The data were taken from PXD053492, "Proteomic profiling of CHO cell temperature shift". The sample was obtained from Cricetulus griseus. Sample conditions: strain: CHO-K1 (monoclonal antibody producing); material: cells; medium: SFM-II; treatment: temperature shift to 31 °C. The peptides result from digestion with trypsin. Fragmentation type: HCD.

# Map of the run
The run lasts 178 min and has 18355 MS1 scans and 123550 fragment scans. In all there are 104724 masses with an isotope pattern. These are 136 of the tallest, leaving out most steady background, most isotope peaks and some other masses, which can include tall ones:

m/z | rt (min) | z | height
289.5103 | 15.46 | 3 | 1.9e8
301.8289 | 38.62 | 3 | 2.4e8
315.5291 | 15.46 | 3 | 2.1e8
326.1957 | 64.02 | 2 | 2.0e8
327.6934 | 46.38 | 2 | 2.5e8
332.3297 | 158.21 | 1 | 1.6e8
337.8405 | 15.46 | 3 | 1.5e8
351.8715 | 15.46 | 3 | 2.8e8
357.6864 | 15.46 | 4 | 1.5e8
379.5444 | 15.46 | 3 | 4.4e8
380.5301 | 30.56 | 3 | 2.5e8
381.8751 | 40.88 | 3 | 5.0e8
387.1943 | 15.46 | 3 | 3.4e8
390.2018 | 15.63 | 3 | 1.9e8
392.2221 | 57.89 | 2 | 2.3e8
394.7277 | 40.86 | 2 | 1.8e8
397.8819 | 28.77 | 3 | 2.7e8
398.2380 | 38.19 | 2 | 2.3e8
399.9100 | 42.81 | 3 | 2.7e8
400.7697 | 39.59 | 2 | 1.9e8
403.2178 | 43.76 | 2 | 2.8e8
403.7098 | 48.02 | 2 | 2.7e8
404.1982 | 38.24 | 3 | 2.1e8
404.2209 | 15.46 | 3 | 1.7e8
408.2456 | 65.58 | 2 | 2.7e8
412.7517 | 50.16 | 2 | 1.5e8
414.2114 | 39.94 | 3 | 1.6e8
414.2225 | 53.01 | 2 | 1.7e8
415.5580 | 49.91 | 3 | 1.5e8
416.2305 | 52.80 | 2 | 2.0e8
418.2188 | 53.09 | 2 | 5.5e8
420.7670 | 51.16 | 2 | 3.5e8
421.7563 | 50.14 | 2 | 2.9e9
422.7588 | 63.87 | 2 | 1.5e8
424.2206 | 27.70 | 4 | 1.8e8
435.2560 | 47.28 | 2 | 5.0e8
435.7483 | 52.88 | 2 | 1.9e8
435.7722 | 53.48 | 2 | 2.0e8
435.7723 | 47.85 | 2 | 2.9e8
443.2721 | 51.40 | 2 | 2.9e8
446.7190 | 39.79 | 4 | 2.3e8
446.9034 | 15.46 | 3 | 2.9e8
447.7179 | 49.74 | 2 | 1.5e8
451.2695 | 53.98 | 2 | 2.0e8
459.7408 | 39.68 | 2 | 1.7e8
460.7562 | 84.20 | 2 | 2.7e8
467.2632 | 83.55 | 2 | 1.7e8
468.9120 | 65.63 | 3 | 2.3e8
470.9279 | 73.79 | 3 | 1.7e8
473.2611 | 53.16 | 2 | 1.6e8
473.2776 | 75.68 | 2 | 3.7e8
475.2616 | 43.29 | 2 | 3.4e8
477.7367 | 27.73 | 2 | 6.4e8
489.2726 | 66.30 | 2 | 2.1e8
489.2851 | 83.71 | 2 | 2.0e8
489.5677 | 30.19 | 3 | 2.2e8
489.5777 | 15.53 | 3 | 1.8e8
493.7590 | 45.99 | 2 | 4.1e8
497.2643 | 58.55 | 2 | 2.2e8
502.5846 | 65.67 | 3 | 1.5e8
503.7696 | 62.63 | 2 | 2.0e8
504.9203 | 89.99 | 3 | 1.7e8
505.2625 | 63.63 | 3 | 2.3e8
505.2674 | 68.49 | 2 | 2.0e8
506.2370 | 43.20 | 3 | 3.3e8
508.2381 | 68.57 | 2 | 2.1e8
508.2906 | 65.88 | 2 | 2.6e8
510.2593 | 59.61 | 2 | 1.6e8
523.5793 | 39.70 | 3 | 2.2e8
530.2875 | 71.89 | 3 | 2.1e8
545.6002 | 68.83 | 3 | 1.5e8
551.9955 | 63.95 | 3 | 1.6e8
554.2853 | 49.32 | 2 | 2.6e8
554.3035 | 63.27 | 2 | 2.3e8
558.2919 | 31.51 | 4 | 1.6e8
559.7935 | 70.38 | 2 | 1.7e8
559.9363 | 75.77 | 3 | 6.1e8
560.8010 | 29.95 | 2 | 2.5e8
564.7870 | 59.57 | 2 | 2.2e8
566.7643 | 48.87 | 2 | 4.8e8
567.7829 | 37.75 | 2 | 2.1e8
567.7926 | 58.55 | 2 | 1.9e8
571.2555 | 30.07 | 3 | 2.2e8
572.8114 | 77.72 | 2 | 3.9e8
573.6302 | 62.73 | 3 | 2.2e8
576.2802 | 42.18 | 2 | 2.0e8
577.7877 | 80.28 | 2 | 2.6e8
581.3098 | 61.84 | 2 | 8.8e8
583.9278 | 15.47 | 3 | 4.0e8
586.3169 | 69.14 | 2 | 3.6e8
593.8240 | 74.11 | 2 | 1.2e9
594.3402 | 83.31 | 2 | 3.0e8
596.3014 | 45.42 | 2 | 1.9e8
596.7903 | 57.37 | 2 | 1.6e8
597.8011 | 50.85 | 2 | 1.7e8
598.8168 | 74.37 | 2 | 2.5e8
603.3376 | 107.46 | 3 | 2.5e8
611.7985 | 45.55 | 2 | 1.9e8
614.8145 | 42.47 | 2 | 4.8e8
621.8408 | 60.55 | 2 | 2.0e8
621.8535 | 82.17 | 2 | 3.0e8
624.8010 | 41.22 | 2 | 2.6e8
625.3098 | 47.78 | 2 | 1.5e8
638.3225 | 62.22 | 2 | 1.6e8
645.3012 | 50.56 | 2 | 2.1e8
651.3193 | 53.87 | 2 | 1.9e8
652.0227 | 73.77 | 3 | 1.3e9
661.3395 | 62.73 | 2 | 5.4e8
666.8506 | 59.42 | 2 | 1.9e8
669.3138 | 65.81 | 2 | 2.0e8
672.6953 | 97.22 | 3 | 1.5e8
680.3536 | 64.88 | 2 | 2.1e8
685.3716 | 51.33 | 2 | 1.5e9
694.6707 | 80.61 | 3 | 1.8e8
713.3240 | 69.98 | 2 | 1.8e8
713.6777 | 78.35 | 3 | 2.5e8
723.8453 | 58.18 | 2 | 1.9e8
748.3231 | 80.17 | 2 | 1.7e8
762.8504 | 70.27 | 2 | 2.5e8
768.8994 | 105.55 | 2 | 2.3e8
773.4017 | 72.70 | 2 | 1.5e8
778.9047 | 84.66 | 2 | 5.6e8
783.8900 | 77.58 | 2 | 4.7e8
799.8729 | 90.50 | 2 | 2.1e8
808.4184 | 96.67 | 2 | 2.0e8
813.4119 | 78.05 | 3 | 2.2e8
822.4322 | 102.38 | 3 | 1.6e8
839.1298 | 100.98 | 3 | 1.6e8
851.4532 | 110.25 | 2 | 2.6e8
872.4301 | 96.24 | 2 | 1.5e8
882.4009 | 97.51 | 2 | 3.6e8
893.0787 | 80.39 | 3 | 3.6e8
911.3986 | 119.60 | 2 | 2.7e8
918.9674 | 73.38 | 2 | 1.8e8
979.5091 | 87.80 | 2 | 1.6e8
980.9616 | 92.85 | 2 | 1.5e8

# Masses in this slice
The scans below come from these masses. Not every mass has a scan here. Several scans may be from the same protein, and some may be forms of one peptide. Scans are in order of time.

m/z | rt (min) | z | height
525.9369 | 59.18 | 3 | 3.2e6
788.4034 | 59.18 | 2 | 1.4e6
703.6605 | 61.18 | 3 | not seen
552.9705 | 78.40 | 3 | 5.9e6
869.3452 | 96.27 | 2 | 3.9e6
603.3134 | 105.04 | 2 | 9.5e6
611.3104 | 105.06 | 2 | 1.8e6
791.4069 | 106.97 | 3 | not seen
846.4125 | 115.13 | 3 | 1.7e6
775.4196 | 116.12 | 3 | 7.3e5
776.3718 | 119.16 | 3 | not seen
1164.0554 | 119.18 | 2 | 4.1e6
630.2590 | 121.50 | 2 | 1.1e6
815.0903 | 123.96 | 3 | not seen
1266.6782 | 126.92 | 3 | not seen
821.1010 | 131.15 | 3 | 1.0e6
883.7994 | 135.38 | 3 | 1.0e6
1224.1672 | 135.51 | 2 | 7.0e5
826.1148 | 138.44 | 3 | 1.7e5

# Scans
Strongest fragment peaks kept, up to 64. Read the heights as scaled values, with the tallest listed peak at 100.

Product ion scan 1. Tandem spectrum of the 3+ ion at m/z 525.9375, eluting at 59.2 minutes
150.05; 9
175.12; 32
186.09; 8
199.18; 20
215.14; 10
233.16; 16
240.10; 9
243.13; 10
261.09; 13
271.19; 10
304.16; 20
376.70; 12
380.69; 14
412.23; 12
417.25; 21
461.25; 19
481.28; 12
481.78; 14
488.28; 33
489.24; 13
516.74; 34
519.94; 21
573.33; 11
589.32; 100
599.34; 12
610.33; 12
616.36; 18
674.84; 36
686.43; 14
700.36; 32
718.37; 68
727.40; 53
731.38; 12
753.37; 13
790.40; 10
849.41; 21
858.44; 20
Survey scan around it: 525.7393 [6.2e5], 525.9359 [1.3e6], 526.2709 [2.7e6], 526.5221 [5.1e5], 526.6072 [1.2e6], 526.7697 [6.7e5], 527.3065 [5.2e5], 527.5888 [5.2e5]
What each peak is: 175.12 (y1); 215.14 (int. IE-CO); 243.13 (int. IE); 261.09 (int. ME); 304.16 (y2); 417.25 (y3); 488.28 (y4); 489.24 (y8++); 589.32 (y5); 599.34 (b5); 700.36 (y6-H2O); 718.37 (y6); 727.40 (b6); 849.41 (y7); 858.44 (b7)
Ranked matches: {"KVIEEQMETALER": "secure, 99%"}

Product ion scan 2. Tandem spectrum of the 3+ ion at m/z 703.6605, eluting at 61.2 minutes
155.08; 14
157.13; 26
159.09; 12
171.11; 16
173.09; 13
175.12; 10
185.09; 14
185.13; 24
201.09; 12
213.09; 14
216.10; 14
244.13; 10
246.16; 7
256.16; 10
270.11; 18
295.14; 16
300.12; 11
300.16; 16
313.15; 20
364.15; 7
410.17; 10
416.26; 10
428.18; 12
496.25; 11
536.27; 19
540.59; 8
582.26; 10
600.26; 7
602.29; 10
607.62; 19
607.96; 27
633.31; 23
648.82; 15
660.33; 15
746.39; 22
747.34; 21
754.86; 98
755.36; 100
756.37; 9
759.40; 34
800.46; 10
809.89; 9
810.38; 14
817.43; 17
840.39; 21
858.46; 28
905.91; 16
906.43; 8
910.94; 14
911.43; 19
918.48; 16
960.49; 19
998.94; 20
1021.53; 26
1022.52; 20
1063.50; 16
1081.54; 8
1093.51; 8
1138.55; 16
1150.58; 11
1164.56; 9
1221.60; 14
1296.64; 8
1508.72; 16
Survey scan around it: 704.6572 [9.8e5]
What each peak is: 155.08 (b2-H2O); 173.09 (b2); 175.12 (y1); 216.10 (int. SAG); 270.11 (b3-H2O); 295.14 (int. PSQ-H2O); 300.12 (int. DPS); 313.15 (int. PSQ); 428.18 (int. DPSQ); 496.25 (y4); 582.26 (b6-H2O); 600.26 (b6); 607.62 (y17+++); 607.96 (y17+++ isotope); 633.31 (y5); 648.82 (y12++); 746.39 (y6); 754.86 (y14++); 755.36 (y14++ isotope); 809.89 (y15-H2O++); 810.38 (y15-NH3++); 817.43 (y7); 910.94 (y17++); 911.43 (y17++ isotope); 918.48 (y8); 1081.54 (y9); 1138.55 (y10); 1296.64 (y12); 1508.72 (y14)
Ranked matches: {"ATDPSQPDSAGYTALHYASR picked at isotope +1": "secure, 99%"}

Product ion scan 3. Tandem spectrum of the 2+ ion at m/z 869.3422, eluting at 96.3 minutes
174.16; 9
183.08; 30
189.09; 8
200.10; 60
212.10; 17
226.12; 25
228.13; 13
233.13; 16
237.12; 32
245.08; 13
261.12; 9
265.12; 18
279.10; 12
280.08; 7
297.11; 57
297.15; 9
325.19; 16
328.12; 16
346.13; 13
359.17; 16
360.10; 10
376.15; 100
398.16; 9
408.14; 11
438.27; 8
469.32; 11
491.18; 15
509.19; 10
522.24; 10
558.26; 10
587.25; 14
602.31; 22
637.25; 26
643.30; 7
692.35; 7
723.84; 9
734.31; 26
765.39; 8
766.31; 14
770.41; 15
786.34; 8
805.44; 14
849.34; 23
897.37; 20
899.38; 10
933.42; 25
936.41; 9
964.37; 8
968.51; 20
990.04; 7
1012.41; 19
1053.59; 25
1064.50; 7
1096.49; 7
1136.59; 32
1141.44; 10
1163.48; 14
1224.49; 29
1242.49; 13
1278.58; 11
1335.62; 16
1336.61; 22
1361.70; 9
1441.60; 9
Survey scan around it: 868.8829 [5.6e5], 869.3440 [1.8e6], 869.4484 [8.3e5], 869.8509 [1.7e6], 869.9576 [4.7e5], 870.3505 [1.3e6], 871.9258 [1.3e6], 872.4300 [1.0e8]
What each peak is: 183.08 (b2-NH3); 200.10 (b2); 279.10 (y2-H2O); 297.11 (y2); 328.12 (int. DET-H2O); 346.13 (int. DET); 359.17 (int. PNF); 376.15 (int. PYD); 398.16 (y3); 509.19 (y4-H2O); 522.24 (int. PNFY); 587.25 (int. PYDPN); 766.31 (int. PNFYDE); 786.34 (b7); 933.42 (b8); 1096.49 (b9); 1441.60 (b12)
Ranked matches: {"AQPYDPNFYDETYD": "probable, 85%", "something unlisted": "outside chance, 15%"}

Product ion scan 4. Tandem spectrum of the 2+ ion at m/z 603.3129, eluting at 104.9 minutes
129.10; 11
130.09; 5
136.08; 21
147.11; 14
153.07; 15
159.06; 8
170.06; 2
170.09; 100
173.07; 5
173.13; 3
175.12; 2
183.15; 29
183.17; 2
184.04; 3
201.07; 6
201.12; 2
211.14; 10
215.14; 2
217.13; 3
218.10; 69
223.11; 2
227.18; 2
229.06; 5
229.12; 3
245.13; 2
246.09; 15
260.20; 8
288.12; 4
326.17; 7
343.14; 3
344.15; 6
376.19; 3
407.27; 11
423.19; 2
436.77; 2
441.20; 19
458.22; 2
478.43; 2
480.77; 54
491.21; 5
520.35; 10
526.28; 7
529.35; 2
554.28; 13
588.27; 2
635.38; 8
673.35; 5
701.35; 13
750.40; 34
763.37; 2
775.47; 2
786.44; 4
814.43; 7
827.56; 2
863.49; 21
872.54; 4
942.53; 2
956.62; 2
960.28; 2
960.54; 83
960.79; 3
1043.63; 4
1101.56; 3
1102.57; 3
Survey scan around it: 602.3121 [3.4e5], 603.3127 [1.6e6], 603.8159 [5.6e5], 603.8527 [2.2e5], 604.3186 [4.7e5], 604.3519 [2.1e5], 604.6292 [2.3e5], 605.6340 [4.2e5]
What each peak is: 129.10 (y1-H2O); 130.09 (y1-NH3); 147.11 (y1); 183.15 (int. PI-CO); 201.12 (int. ID-CO); 211.14 (int. PI); 218.10 (a2); 229.06 (b2-NH3); 229.12 (int. ID); 246.09 (b2); 260.20 (y2); 326.17 (int. PID); 343.14 (b3); 344.15 (int. IDD); 376.19 (int. DLF); 407.27 (y3); 441.20 (int. PIDD); 480.77 (y8++); 491.21 (int. DDLF); 520.35 (y4); 554.28 (int. PIDDL); 635.38 (y5); 701.35 (int. PIDDLF); 750.40 (y6); 863.49 (y7); 942.53 (y8-H2O); 960.54 (y8)
Ranked matches: {"NMPIDDLFLK": "secure, 99%"}

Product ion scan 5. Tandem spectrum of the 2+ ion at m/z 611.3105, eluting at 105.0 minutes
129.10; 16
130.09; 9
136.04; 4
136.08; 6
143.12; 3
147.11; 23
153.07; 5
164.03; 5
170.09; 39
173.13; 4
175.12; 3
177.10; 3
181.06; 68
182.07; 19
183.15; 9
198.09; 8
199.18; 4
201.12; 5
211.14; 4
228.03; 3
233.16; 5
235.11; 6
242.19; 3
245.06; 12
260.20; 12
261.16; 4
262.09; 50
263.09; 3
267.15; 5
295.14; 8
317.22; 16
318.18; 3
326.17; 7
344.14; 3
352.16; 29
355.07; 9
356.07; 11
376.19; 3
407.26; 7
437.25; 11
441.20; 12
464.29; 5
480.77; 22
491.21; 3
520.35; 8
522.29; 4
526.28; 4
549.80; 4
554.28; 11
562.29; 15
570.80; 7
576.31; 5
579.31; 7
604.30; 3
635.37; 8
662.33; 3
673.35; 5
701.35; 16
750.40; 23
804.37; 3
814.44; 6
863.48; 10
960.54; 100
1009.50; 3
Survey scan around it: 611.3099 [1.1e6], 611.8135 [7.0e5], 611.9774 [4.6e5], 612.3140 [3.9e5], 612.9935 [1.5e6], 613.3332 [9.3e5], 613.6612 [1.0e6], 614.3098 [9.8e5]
Relative to scan 4, the neutral mass is about 16.00 Da heavier. The peaks in common include that scan's y2, y3, y4, y5, y6, y7, y8 and y8++. Moved by the same mass: scan 4's b2 to 262.09.
What each peak is: 129.10 (y1-H2O); 130.09 (y1-NH3); 147.11 (y1); 183.15 (int. PI-CO); 198.09 (b2-CH4SO); 211.14 (int. PI); 233.16 (int. LF-CO); 242.19 (y2-H2O); 245.06 (b2-NH3); 260.20 (y2); 261.16 (int. LF); 262.09 (b2); 326.17 (int. PID); 344.14 (int. IDD); 376.19 (int. DLF); 407.26 (y3); 441.20 (int. PIDD); 480.77 (y8++); 491.21 (int. DDLF); 520.35 (y4); 554.28 (int. PIDDL); 579.31 (p-CH4SO++); 635.37 (y5); 701.35 (int. PIDDLF); 750.40 (y6); 863.48 (y7); 960.54 (y8)
Ranked matches: {"NM(+15.99)PIDDLFLK": "secure, 99%"}

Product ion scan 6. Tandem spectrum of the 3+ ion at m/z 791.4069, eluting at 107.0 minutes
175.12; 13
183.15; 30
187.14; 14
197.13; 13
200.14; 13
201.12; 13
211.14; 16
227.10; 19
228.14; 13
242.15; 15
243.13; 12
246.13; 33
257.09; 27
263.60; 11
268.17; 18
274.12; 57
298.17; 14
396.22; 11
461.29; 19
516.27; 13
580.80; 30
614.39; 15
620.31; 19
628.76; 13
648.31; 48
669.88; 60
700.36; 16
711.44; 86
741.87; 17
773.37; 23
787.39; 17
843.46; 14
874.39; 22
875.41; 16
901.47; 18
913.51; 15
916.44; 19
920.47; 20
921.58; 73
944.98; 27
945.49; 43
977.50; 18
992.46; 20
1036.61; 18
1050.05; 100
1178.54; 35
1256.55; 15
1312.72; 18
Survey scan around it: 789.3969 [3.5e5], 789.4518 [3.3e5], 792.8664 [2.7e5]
What each peak is: 246.13 (a2); 274.12 (b2); 298.17 (int. PLS); 461.29 (y8++); 614.39 (y5); 711.44 (y6); 901.47 (y16++); 921.58 (y8); 944.98 (y17++); 1036.61 (y9); 1050.05 (y19++); 1312.72 (y11)
Ranked matches: {"LC(+57.02)PLSFGEGVEFDPLPPKEIK": "probable, 90%"}

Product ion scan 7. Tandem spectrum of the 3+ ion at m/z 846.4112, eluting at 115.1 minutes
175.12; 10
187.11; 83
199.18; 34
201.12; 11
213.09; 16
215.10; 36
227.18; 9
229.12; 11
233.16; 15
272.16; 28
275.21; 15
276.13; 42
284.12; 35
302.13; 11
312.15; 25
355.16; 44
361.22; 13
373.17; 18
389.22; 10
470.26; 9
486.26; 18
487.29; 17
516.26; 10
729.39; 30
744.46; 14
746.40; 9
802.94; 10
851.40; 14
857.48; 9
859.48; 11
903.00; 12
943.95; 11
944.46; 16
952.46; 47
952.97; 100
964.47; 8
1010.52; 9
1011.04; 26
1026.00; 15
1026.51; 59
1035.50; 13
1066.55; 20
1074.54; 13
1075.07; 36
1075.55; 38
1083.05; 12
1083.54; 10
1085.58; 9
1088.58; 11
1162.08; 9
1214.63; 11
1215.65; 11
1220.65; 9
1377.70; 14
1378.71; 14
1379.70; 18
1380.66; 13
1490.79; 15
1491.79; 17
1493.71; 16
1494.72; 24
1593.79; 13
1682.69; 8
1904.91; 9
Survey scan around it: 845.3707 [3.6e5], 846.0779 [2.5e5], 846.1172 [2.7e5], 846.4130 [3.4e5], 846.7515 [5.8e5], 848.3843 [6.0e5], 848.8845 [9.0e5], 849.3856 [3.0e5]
What each peak is: 187.11 (a2); 213.09 (int. PD); 215.10 (b2); 272.16 (int. SAL); 275.21 (y2); 284.12 (b3-H2O); 302.13 (b3); 312.15 (int. PDV); 355.16 (b4-H2O); 373.17 (b4); 470.26 (int. NLEL); 486.26 (b5); 744.46 (y6); 859.48 (y7); 943.95 (y16-H2O++); 944.46 (b9); 952.97 (y16++); 1026.51 (y17++); 1083.05 (y18++); 1088.58 (y9); 1162.08 (y20++); 1494.72 (y12); 1593.79 (y13); 1904.91 (y16)
Ranked matches: {"DVSALFPDVVN(+0.98)C(+57.02)MQTDNLELKK": "uncertain, 45%", "DVSALFPDVVNC(+57.02)MQ(+0.98)TDNLELKK": "outside chance, 35%", "something unlisted": "outside chance, 20%"}
The doubt is over which residue is modified.

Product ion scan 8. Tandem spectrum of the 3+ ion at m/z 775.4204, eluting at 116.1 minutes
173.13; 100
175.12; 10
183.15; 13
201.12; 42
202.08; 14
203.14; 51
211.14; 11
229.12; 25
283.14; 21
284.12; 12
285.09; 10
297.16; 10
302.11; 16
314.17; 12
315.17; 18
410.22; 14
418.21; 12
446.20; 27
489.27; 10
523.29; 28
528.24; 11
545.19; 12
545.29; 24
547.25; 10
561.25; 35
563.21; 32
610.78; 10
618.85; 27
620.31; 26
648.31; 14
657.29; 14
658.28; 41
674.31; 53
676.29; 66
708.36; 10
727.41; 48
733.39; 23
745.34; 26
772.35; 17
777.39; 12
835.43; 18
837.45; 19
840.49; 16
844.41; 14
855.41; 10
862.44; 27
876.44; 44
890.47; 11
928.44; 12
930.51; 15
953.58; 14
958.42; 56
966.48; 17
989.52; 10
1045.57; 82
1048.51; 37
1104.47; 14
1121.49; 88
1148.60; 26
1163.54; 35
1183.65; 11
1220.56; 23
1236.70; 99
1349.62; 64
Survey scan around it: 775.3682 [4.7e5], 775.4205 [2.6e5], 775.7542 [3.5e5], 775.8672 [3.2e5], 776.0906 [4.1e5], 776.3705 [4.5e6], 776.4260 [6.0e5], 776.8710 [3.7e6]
What each peak is: 183.15 (a2); 211.14 (b2); 523.29 (y10++); 620.31 (b6-NH3); 835.43 (y8); 837.45 (b8); 930.51 (y9-H2O); 966.48 (b9); 1045.57 (y10); 1148.60 (b11-H2O)
Ranked matches: {"PLSPNQTVELSLPLNTVGSVMK": "uncertain, 60%", "something unlisted": "uncertain, 40%"}

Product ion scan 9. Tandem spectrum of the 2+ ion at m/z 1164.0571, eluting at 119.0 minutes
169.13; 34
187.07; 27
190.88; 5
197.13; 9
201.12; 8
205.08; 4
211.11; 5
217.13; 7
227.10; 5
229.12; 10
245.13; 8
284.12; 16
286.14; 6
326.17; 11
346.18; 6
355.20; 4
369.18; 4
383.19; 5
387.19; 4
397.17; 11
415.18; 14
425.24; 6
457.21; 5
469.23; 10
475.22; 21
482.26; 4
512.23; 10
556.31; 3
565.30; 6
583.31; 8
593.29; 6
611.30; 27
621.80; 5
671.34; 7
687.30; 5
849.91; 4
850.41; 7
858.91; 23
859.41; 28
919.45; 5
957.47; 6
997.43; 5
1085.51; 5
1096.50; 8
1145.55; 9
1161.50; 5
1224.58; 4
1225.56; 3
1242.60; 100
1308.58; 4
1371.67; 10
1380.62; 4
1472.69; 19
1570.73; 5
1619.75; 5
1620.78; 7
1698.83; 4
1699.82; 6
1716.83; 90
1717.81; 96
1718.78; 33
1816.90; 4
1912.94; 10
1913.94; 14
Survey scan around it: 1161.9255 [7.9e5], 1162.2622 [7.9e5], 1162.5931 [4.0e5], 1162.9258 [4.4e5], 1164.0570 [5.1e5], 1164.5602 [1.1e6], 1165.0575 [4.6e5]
What each peak is: 169.13 (int. PV-CO); 187.07 (int. GE); 197.13 (int. PV); 201.12 (a2); 211.11 (b2-H2O); 217.13 (int. PF-CO); 227.10 (int. EP); 229.12 (b2); 245.13 (int. PF); 284.12 (int. GEP); 286.14 (b3); 326.17 (int. EPV); 346.18 (int. PFT); 383.19 (int. VGEP); 387.19 (a4); 397.17 (b4-H2O); 415.18 (b4); 475.22 (int. PFTE); 512.23 (b5); 556.31 (y4); 583.31 (a6); 593.29 (b6-H2O); 611.30 (b6); 621.80 (y10++); 671.34 (int. PVPFTE); 687.30 (int. PPESFE); 849.91 (y14-H2O++); 850.41 (y14-NH3++); 858.91 (y14++); 859.41 (y14++ isotope); 919.45 (y7); 1085.51 (b10); 1145.55 (y9); 1224.58 (y10-H2O); 1225.56 (y10-NH3); 1242.60 (y10); 1472.69 (y12); 1619.75 (y13); 1716.83 (y14); 1912.94 (y16); 1913.94 (y16 isotope)
Ranked matches: {"EVGEPVPFTEPPESFEFYVK": "secure, 99%"}

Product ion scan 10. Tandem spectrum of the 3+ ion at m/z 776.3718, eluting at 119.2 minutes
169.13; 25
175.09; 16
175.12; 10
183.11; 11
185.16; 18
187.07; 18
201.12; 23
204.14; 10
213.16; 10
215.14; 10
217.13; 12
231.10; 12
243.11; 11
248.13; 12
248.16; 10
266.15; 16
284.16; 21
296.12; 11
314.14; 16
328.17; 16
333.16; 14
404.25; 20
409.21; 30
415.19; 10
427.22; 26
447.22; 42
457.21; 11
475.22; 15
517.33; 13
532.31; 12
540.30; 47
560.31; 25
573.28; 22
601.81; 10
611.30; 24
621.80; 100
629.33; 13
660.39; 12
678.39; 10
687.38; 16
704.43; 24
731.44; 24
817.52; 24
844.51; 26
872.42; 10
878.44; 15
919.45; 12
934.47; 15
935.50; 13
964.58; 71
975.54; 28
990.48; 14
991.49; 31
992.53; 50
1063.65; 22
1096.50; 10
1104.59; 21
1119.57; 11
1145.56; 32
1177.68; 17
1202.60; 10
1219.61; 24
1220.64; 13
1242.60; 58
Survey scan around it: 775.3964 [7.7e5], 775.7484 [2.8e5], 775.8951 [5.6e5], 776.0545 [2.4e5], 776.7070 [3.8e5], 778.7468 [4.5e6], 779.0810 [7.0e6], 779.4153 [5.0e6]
Same neutral mass as scan 9, at another charge and at about the same time. Recurring here: that scan's b4, b6, y7, y9, y10 and y10++.
What each peak is: 201.12 (a2); 296.12 (int. PES-H2O); 314.14 (int. PES); 415.19 (b4); 475.22 (int. PFTE); 573.28 (y9++); 611.30 (b6); 621.80 (y10++); 919.45 (y7); 1145.56 (y9); 1242.60 (y10)
Ranked matches: {"EVGEPVPFTEPPESFEFYVK": "probable, 90%"}

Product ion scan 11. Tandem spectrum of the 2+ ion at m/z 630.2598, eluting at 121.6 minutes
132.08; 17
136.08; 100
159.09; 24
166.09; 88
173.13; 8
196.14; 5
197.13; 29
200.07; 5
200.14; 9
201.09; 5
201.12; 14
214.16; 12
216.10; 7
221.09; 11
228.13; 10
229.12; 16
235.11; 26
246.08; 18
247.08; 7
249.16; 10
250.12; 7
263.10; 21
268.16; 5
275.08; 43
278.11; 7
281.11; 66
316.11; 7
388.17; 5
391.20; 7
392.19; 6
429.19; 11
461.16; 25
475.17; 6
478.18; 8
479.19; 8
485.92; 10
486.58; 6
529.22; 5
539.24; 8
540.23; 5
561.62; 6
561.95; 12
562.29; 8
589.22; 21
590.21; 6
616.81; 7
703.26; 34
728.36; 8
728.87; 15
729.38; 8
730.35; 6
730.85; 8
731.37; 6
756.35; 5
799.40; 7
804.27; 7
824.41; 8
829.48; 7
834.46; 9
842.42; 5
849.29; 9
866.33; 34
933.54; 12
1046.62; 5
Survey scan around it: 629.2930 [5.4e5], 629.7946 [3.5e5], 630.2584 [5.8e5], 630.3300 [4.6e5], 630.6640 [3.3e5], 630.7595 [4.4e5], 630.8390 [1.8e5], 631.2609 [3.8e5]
What each peak is: 136.08 (immonium Y); 159.09 (immonium W); 166.09 (y1); 201.12 (int. LD-CO); 229.12 (int. LD); 247.08 (a2); 250.12 (int. NY-CO); 263.10 (y2-H2O); 275.08 (b2); 278.11 (int. NY); 281.11 (y2); 391.20 (int. NYL); 429.19 (int. WQN); 461.16 (b3); 475.17 (int. C(+57.02)WQ); 539.24 (y4-H2O); 589.22 (b4); 703.26 (b5); 849.29 (b6-NH3); 866.33 (b6)
Ranked matches: {"NC(+57.02)WQNYLDF": "secure, 99%"}

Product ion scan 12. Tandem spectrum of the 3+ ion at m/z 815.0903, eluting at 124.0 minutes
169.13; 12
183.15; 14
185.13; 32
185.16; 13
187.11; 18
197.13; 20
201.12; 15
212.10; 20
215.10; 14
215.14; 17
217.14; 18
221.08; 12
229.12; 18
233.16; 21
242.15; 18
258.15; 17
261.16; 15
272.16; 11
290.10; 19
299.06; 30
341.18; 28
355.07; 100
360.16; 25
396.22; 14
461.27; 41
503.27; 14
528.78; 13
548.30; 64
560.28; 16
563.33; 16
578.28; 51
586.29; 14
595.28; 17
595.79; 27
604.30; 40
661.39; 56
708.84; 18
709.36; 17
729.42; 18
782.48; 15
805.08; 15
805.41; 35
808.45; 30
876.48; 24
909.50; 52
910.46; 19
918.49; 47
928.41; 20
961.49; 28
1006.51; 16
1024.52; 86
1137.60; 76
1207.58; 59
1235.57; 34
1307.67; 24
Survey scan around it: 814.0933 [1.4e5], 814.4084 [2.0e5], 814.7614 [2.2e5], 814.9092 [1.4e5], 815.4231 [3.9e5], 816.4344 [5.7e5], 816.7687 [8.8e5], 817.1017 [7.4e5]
What each peak is: 185.13 (b2); 187.11 (int. SV); 201.12 (int. LS); 215.10 (int. DV); 229.12 (int. LD); 233.16 (int. FL-CO); 258.15 (y2-NH3); 261.16 (int. FL); 272.16 (b5++); 290.10 (int. SSD); 396.22 (y7-NH3++); 461.27 (y4); 503.27 (b9++); 548.30 (y5); 595.28 (b11-H2O++); 595.79 (b11-NH3++); 604.30 (b11++); 661.39 (y6); 805.41 (b7); 808.45 (y7); 909.50 (y8); 918.49 (b8); 1006.51 (y9-H2O); 1024.52 (y9); 1137.60 (y10); 1207.58 (b11)
Ranked matches: {"IATKEDFLSSDVLDTFISSVQK": "secure, 99%"}

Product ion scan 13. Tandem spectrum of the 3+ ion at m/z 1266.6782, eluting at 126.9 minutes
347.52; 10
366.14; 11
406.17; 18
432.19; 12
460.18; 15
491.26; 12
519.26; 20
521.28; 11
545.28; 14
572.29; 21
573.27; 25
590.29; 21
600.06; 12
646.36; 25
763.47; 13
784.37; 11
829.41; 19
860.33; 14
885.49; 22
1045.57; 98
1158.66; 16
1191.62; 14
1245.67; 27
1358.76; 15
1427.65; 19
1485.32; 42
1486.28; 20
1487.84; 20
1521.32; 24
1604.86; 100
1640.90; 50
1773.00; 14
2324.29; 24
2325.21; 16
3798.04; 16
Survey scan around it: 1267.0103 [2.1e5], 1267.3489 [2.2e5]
What each peak is: 406.17 (b4); 491.26 (a5); 519.26 (b5); 521.28 (y5); 572.29 (b6-H2O); 573.27 (b6-NH3); 590.29 (b6); 646.36 (int. PLQVHA); 829.41 (b9); 1045.57 (y10); 1158.66 (y11); 1245.67 (y12); 1358.76 (y13); 1485.32 (y28++); 1487.84 (y14); 1604.86 (y31++); 2324.29 (y22); 3798.04 (p)
Ranked matches: {"NSFGLAPAAPLQVHAPLSPNQTVELSLPLNTVGSVMK": "probable, 90%"}

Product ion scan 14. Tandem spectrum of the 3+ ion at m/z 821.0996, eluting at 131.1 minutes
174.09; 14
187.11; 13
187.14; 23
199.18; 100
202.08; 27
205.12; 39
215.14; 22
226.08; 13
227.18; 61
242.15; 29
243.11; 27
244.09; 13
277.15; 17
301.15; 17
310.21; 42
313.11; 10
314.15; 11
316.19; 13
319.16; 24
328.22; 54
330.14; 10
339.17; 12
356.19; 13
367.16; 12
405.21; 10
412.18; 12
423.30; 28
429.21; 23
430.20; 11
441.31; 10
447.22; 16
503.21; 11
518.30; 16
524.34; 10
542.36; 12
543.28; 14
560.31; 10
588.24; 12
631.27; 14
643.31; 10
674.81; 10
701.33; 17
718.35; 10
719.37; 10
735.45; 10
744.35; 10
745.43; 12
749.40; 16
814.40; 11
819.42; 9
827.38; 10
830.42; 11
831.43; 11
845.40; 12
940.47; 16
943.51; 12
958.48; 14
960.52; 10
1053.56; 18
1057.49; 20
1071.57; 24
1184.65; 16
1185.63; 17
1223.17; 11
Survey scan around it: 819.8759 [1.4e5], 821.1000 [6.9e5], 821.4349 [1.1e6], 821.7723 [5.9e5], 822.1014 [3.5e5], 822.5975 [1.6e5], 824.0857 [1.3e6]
What each peak is: 174.09 (int. NS-CO); 187.11 (y2-H2O); 187.14 (int. IT-CO); 199.18 (a2); 202.08 (int. NS); 205.12 (y2); 215.14 (int. IT); 227.18 (b2); 242.15 (int. QI); 243.11 (int. QN); 244.09 (int. QD); 277.15 (int. YL); 301.15 (y3-H2O); 310.21 (b3-H2O); 314.15 (int. QNA); 316.19 (int. TIT); 319.16 (y3); 328.22 (b3); 330.14 (int. QNS); 356.19 (int. IQN); 405.21 (int. QYL); 423.30 (b4-H2O); 429.21 (y4-H2O); 430.20 (y4-NH3); 441.31 (b4); 447.22 (y4); 518.30 (int. QYLL); 524.34 (b5-H2O); 542.36 (b5); 543.28 (y5-NH3); 560.31 (y5); 819.42 (y7-NH3); 943.51 (b9); 1053.56 (b10-H2O); 1071.57 (b10); 1184.65 (b11)
Ranked matches: {"IITITGTQDQIQNAQYLLQNSV": "secure, 99%"}

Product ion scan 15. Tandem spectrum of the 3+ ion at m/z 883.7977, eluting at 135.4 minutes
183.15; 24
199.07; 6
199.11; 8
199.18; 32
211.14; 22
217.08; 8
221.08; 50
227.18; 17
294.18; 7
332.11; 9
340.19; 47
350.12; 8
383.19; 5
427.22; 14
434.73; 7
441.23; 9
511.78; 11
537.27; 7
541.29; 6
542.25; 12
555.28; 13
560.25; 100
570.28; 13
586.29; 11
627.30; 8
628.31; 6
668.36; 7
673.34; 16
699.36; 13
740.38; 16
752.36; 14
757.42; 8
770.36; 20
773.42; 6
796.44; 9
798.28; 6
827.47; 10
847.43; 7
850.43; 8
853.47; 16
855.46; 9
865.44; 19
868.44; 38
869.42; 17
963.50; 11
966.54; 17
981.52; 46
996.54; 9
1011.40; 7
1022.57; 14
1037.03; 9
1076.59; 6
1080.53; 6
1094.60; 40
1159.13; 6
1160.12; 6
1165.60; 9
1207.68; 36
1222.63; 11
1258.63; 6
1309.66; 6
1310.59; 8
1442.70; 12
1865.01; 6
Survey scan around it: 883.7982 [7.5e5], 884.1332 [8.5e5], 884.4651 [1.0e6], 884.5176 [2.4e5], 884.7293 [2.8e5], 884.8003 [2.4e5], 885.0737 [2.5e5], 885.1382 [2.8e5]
What each peak is: 199.18 (a2); 221.08 (y2); 227.18 (b2); 332.11 (y3-H2O); 340.19 (int. PLE); 350.12 (y3); 383.19 (int. PSPT); 427.22 (int. PLES); 441.23 (int. PTLE); 542.25 (y5-H2O); 555.28 (int. PSPTAT); 560.25 (y5); 570.28 (int. PTLEE); 627.30 (int. PTLEEG); 673.34 (y6); 796.44 (b7); 853.47 (b8); 966.54 (b9); 1076.59 (b10-H2O); 1094.60 (b10); 1207.68 (b11); 1258.63 (y12); 1442.70 (y14)
Ranked matches: {"IIPTLEEGLQLPSPTATSQLPLESD": "probable, 90%"}

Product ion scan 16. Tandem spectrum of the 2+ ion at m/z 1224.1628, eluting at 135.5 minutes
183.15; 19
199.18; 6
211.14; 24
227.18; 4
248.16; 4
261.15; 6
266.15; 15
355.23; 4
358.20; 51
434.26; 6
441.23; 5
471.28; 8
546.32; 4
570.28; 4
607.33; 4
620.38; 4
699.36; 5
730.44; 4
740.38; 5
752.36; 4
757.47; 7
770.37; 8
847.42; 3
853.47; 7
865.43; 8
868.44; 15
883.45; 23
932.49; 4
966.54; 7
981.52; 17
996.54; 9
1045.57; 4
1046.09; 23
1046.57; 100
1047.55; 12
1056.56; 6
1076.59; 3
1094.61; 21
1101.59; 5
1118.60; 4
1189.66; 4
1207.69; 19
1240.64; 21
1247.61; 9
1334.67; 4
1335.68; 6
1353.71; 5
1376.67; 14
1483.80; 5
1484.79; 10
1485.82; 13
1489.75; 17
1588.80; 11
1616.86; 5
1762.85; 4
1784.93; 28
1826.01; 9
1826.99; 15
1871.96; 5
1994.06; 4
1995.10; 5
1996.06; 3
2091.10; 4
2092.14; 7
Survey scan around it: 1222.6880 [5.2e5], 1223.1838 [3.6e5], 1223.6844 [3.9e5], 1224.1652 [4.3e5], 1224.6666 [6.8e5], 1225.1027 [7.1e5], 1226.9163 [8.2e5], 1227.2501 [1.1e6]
Relative to scan 15, the neutral mass is about 202.06 Da lighter. Shared peaks include that scan's b2, b8, b9, b10 and b11. Moved by the same mass: that scan's y5 to 358.20 (y3 here), y6 to 471.28 (y4 here), y12 to 1056.56 (y10 here), y14 to 1240.64 (y12 here).
What each peak is: 199.18 (a2); 227.18 (b2); 261.15 (y2); 355.23 (int. LQL); 358.20 (y3); 441.23 (int. PTLE); 471.28 (y4); 570.28 (int. PTLEE); 853.47 (b8); 966.54 (b9); 1056.56 (y10); 1076.59 (b10-H2O); 1094.61 (b10); 1207.69 (b11); 1240.64 (y12); 1353.71 (y13)
Ranked matches: {"IIPTLEEGLQLPSPTATSQLPLE": "probable, 90%"}

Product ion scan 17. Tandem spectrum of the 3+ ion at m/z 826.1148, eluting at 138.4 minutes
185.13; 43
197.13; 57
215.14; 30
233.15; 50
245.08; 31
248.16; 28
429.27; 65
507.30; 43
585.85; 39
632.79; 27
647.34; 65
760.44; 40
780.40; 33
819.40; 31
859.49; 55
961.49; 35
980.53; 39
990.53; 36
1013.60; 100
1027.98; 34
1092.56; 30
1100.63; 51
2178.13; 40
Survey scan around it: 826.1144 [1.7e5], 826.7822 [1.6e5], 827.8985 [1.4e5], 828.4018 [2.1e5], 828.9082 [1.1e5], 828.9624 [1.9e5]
What each peak is: 185.13 (b2); 197.13 (int. IT-H2O); 215.14 (int. IT); 248.16 (y2); 507.30 (y9++); 647.34 (b6); 859.49 (b8); 990.53 (b9); 1013.60 (y9); 1100.63 (y10)
Ranked matches: {"LAAYEVLVMLADSSPSNLQIITK": "probable, 90%"}

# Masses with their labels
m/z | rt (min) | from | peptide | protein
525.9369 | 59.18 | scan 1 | KVIEEQMETALER | Lrpprc
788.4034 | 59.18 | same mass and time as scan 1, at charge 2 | KVIEEQMETALER | Lrpprc
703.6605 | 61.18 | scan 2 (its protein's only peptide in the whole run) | ATDPSQPDSAGYTALHYASR picked at isotope +1 | Ankyrin repeat domain-containing protein 23 (G3H1R1) (rests on one peptide)
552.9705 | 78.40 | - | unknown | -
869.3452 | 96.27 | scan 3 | AQPYDPNFYDETYD | Hnrnpk
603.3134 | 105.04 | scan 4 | NMPIDDLFLK | Lrpprc
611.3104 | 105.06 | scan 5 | NM(+15.99)PIDDLFLK | Lrpprc
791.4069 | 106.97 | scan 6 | LC(+57.02)PLSFGEGVEFDPLPPKEIK | Rflnb
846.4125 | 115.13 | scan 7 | DVSALFPDVVN(+0.98)C(+57.02)MQTDNLELKK (only a guess) | Ap1b1, if the peptide is right
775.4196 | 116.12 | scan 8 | PLSPNQTVELSLPLNTVGSVMK (uncertain) | Ap1b1, if the peptide is right
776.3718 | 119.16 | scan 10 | EVGEPVPFTEPPESFEFYVK | Lrpprc
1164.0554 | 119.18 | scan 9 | EVGEPVPFTEPPESFEFYVK | Lrpprc
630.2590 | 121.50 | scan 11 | NC(+57.02)WQNYLDF | Cytochrome c oxidase subunit (A0A8C2QIW9)
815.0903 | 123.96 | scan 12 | IATKEDFLSSDVLDTFISSVQK | Heparanase (A0A061ILY5)
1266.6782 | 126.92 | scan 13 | NSFGLAPAAPLQVHAPLSPNQTVELSLPLNTVGSVMK | Ap1b1
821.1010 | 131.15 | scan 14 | IITITGTQDQIQNAQYLLQNSV | Hnrnpk
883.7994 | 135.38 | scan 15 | IIPTLEEGLQLPSPTATSQLPLESD | Hnrnpk
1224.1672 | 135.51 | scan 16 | IIPTLEEGLQLPSPTATSQLPLE | Hnrnpk
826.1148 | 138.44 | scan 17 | LAAYEVLVMLADSSPSNLQIITK | Usp24

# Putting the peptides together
- Scans 1, 4, 5, 9 and 10: 3 peptides of Leucine-rich PPR motif-containing protein, mitochondrial (Lrpprc, G3GV47). These scans cover residues 1222-1234, 1346-1355 and 1363-1382 of its 1392 residues.
- Scans 3, 14, 15 and 16: 4 peptides of Heterogeneous nuclear ribonucleoprotein K (Hnrnpk, A0A8C2MJP9). These scans cover residues 104-128, 222-235 and 455-476 of its 484 residues.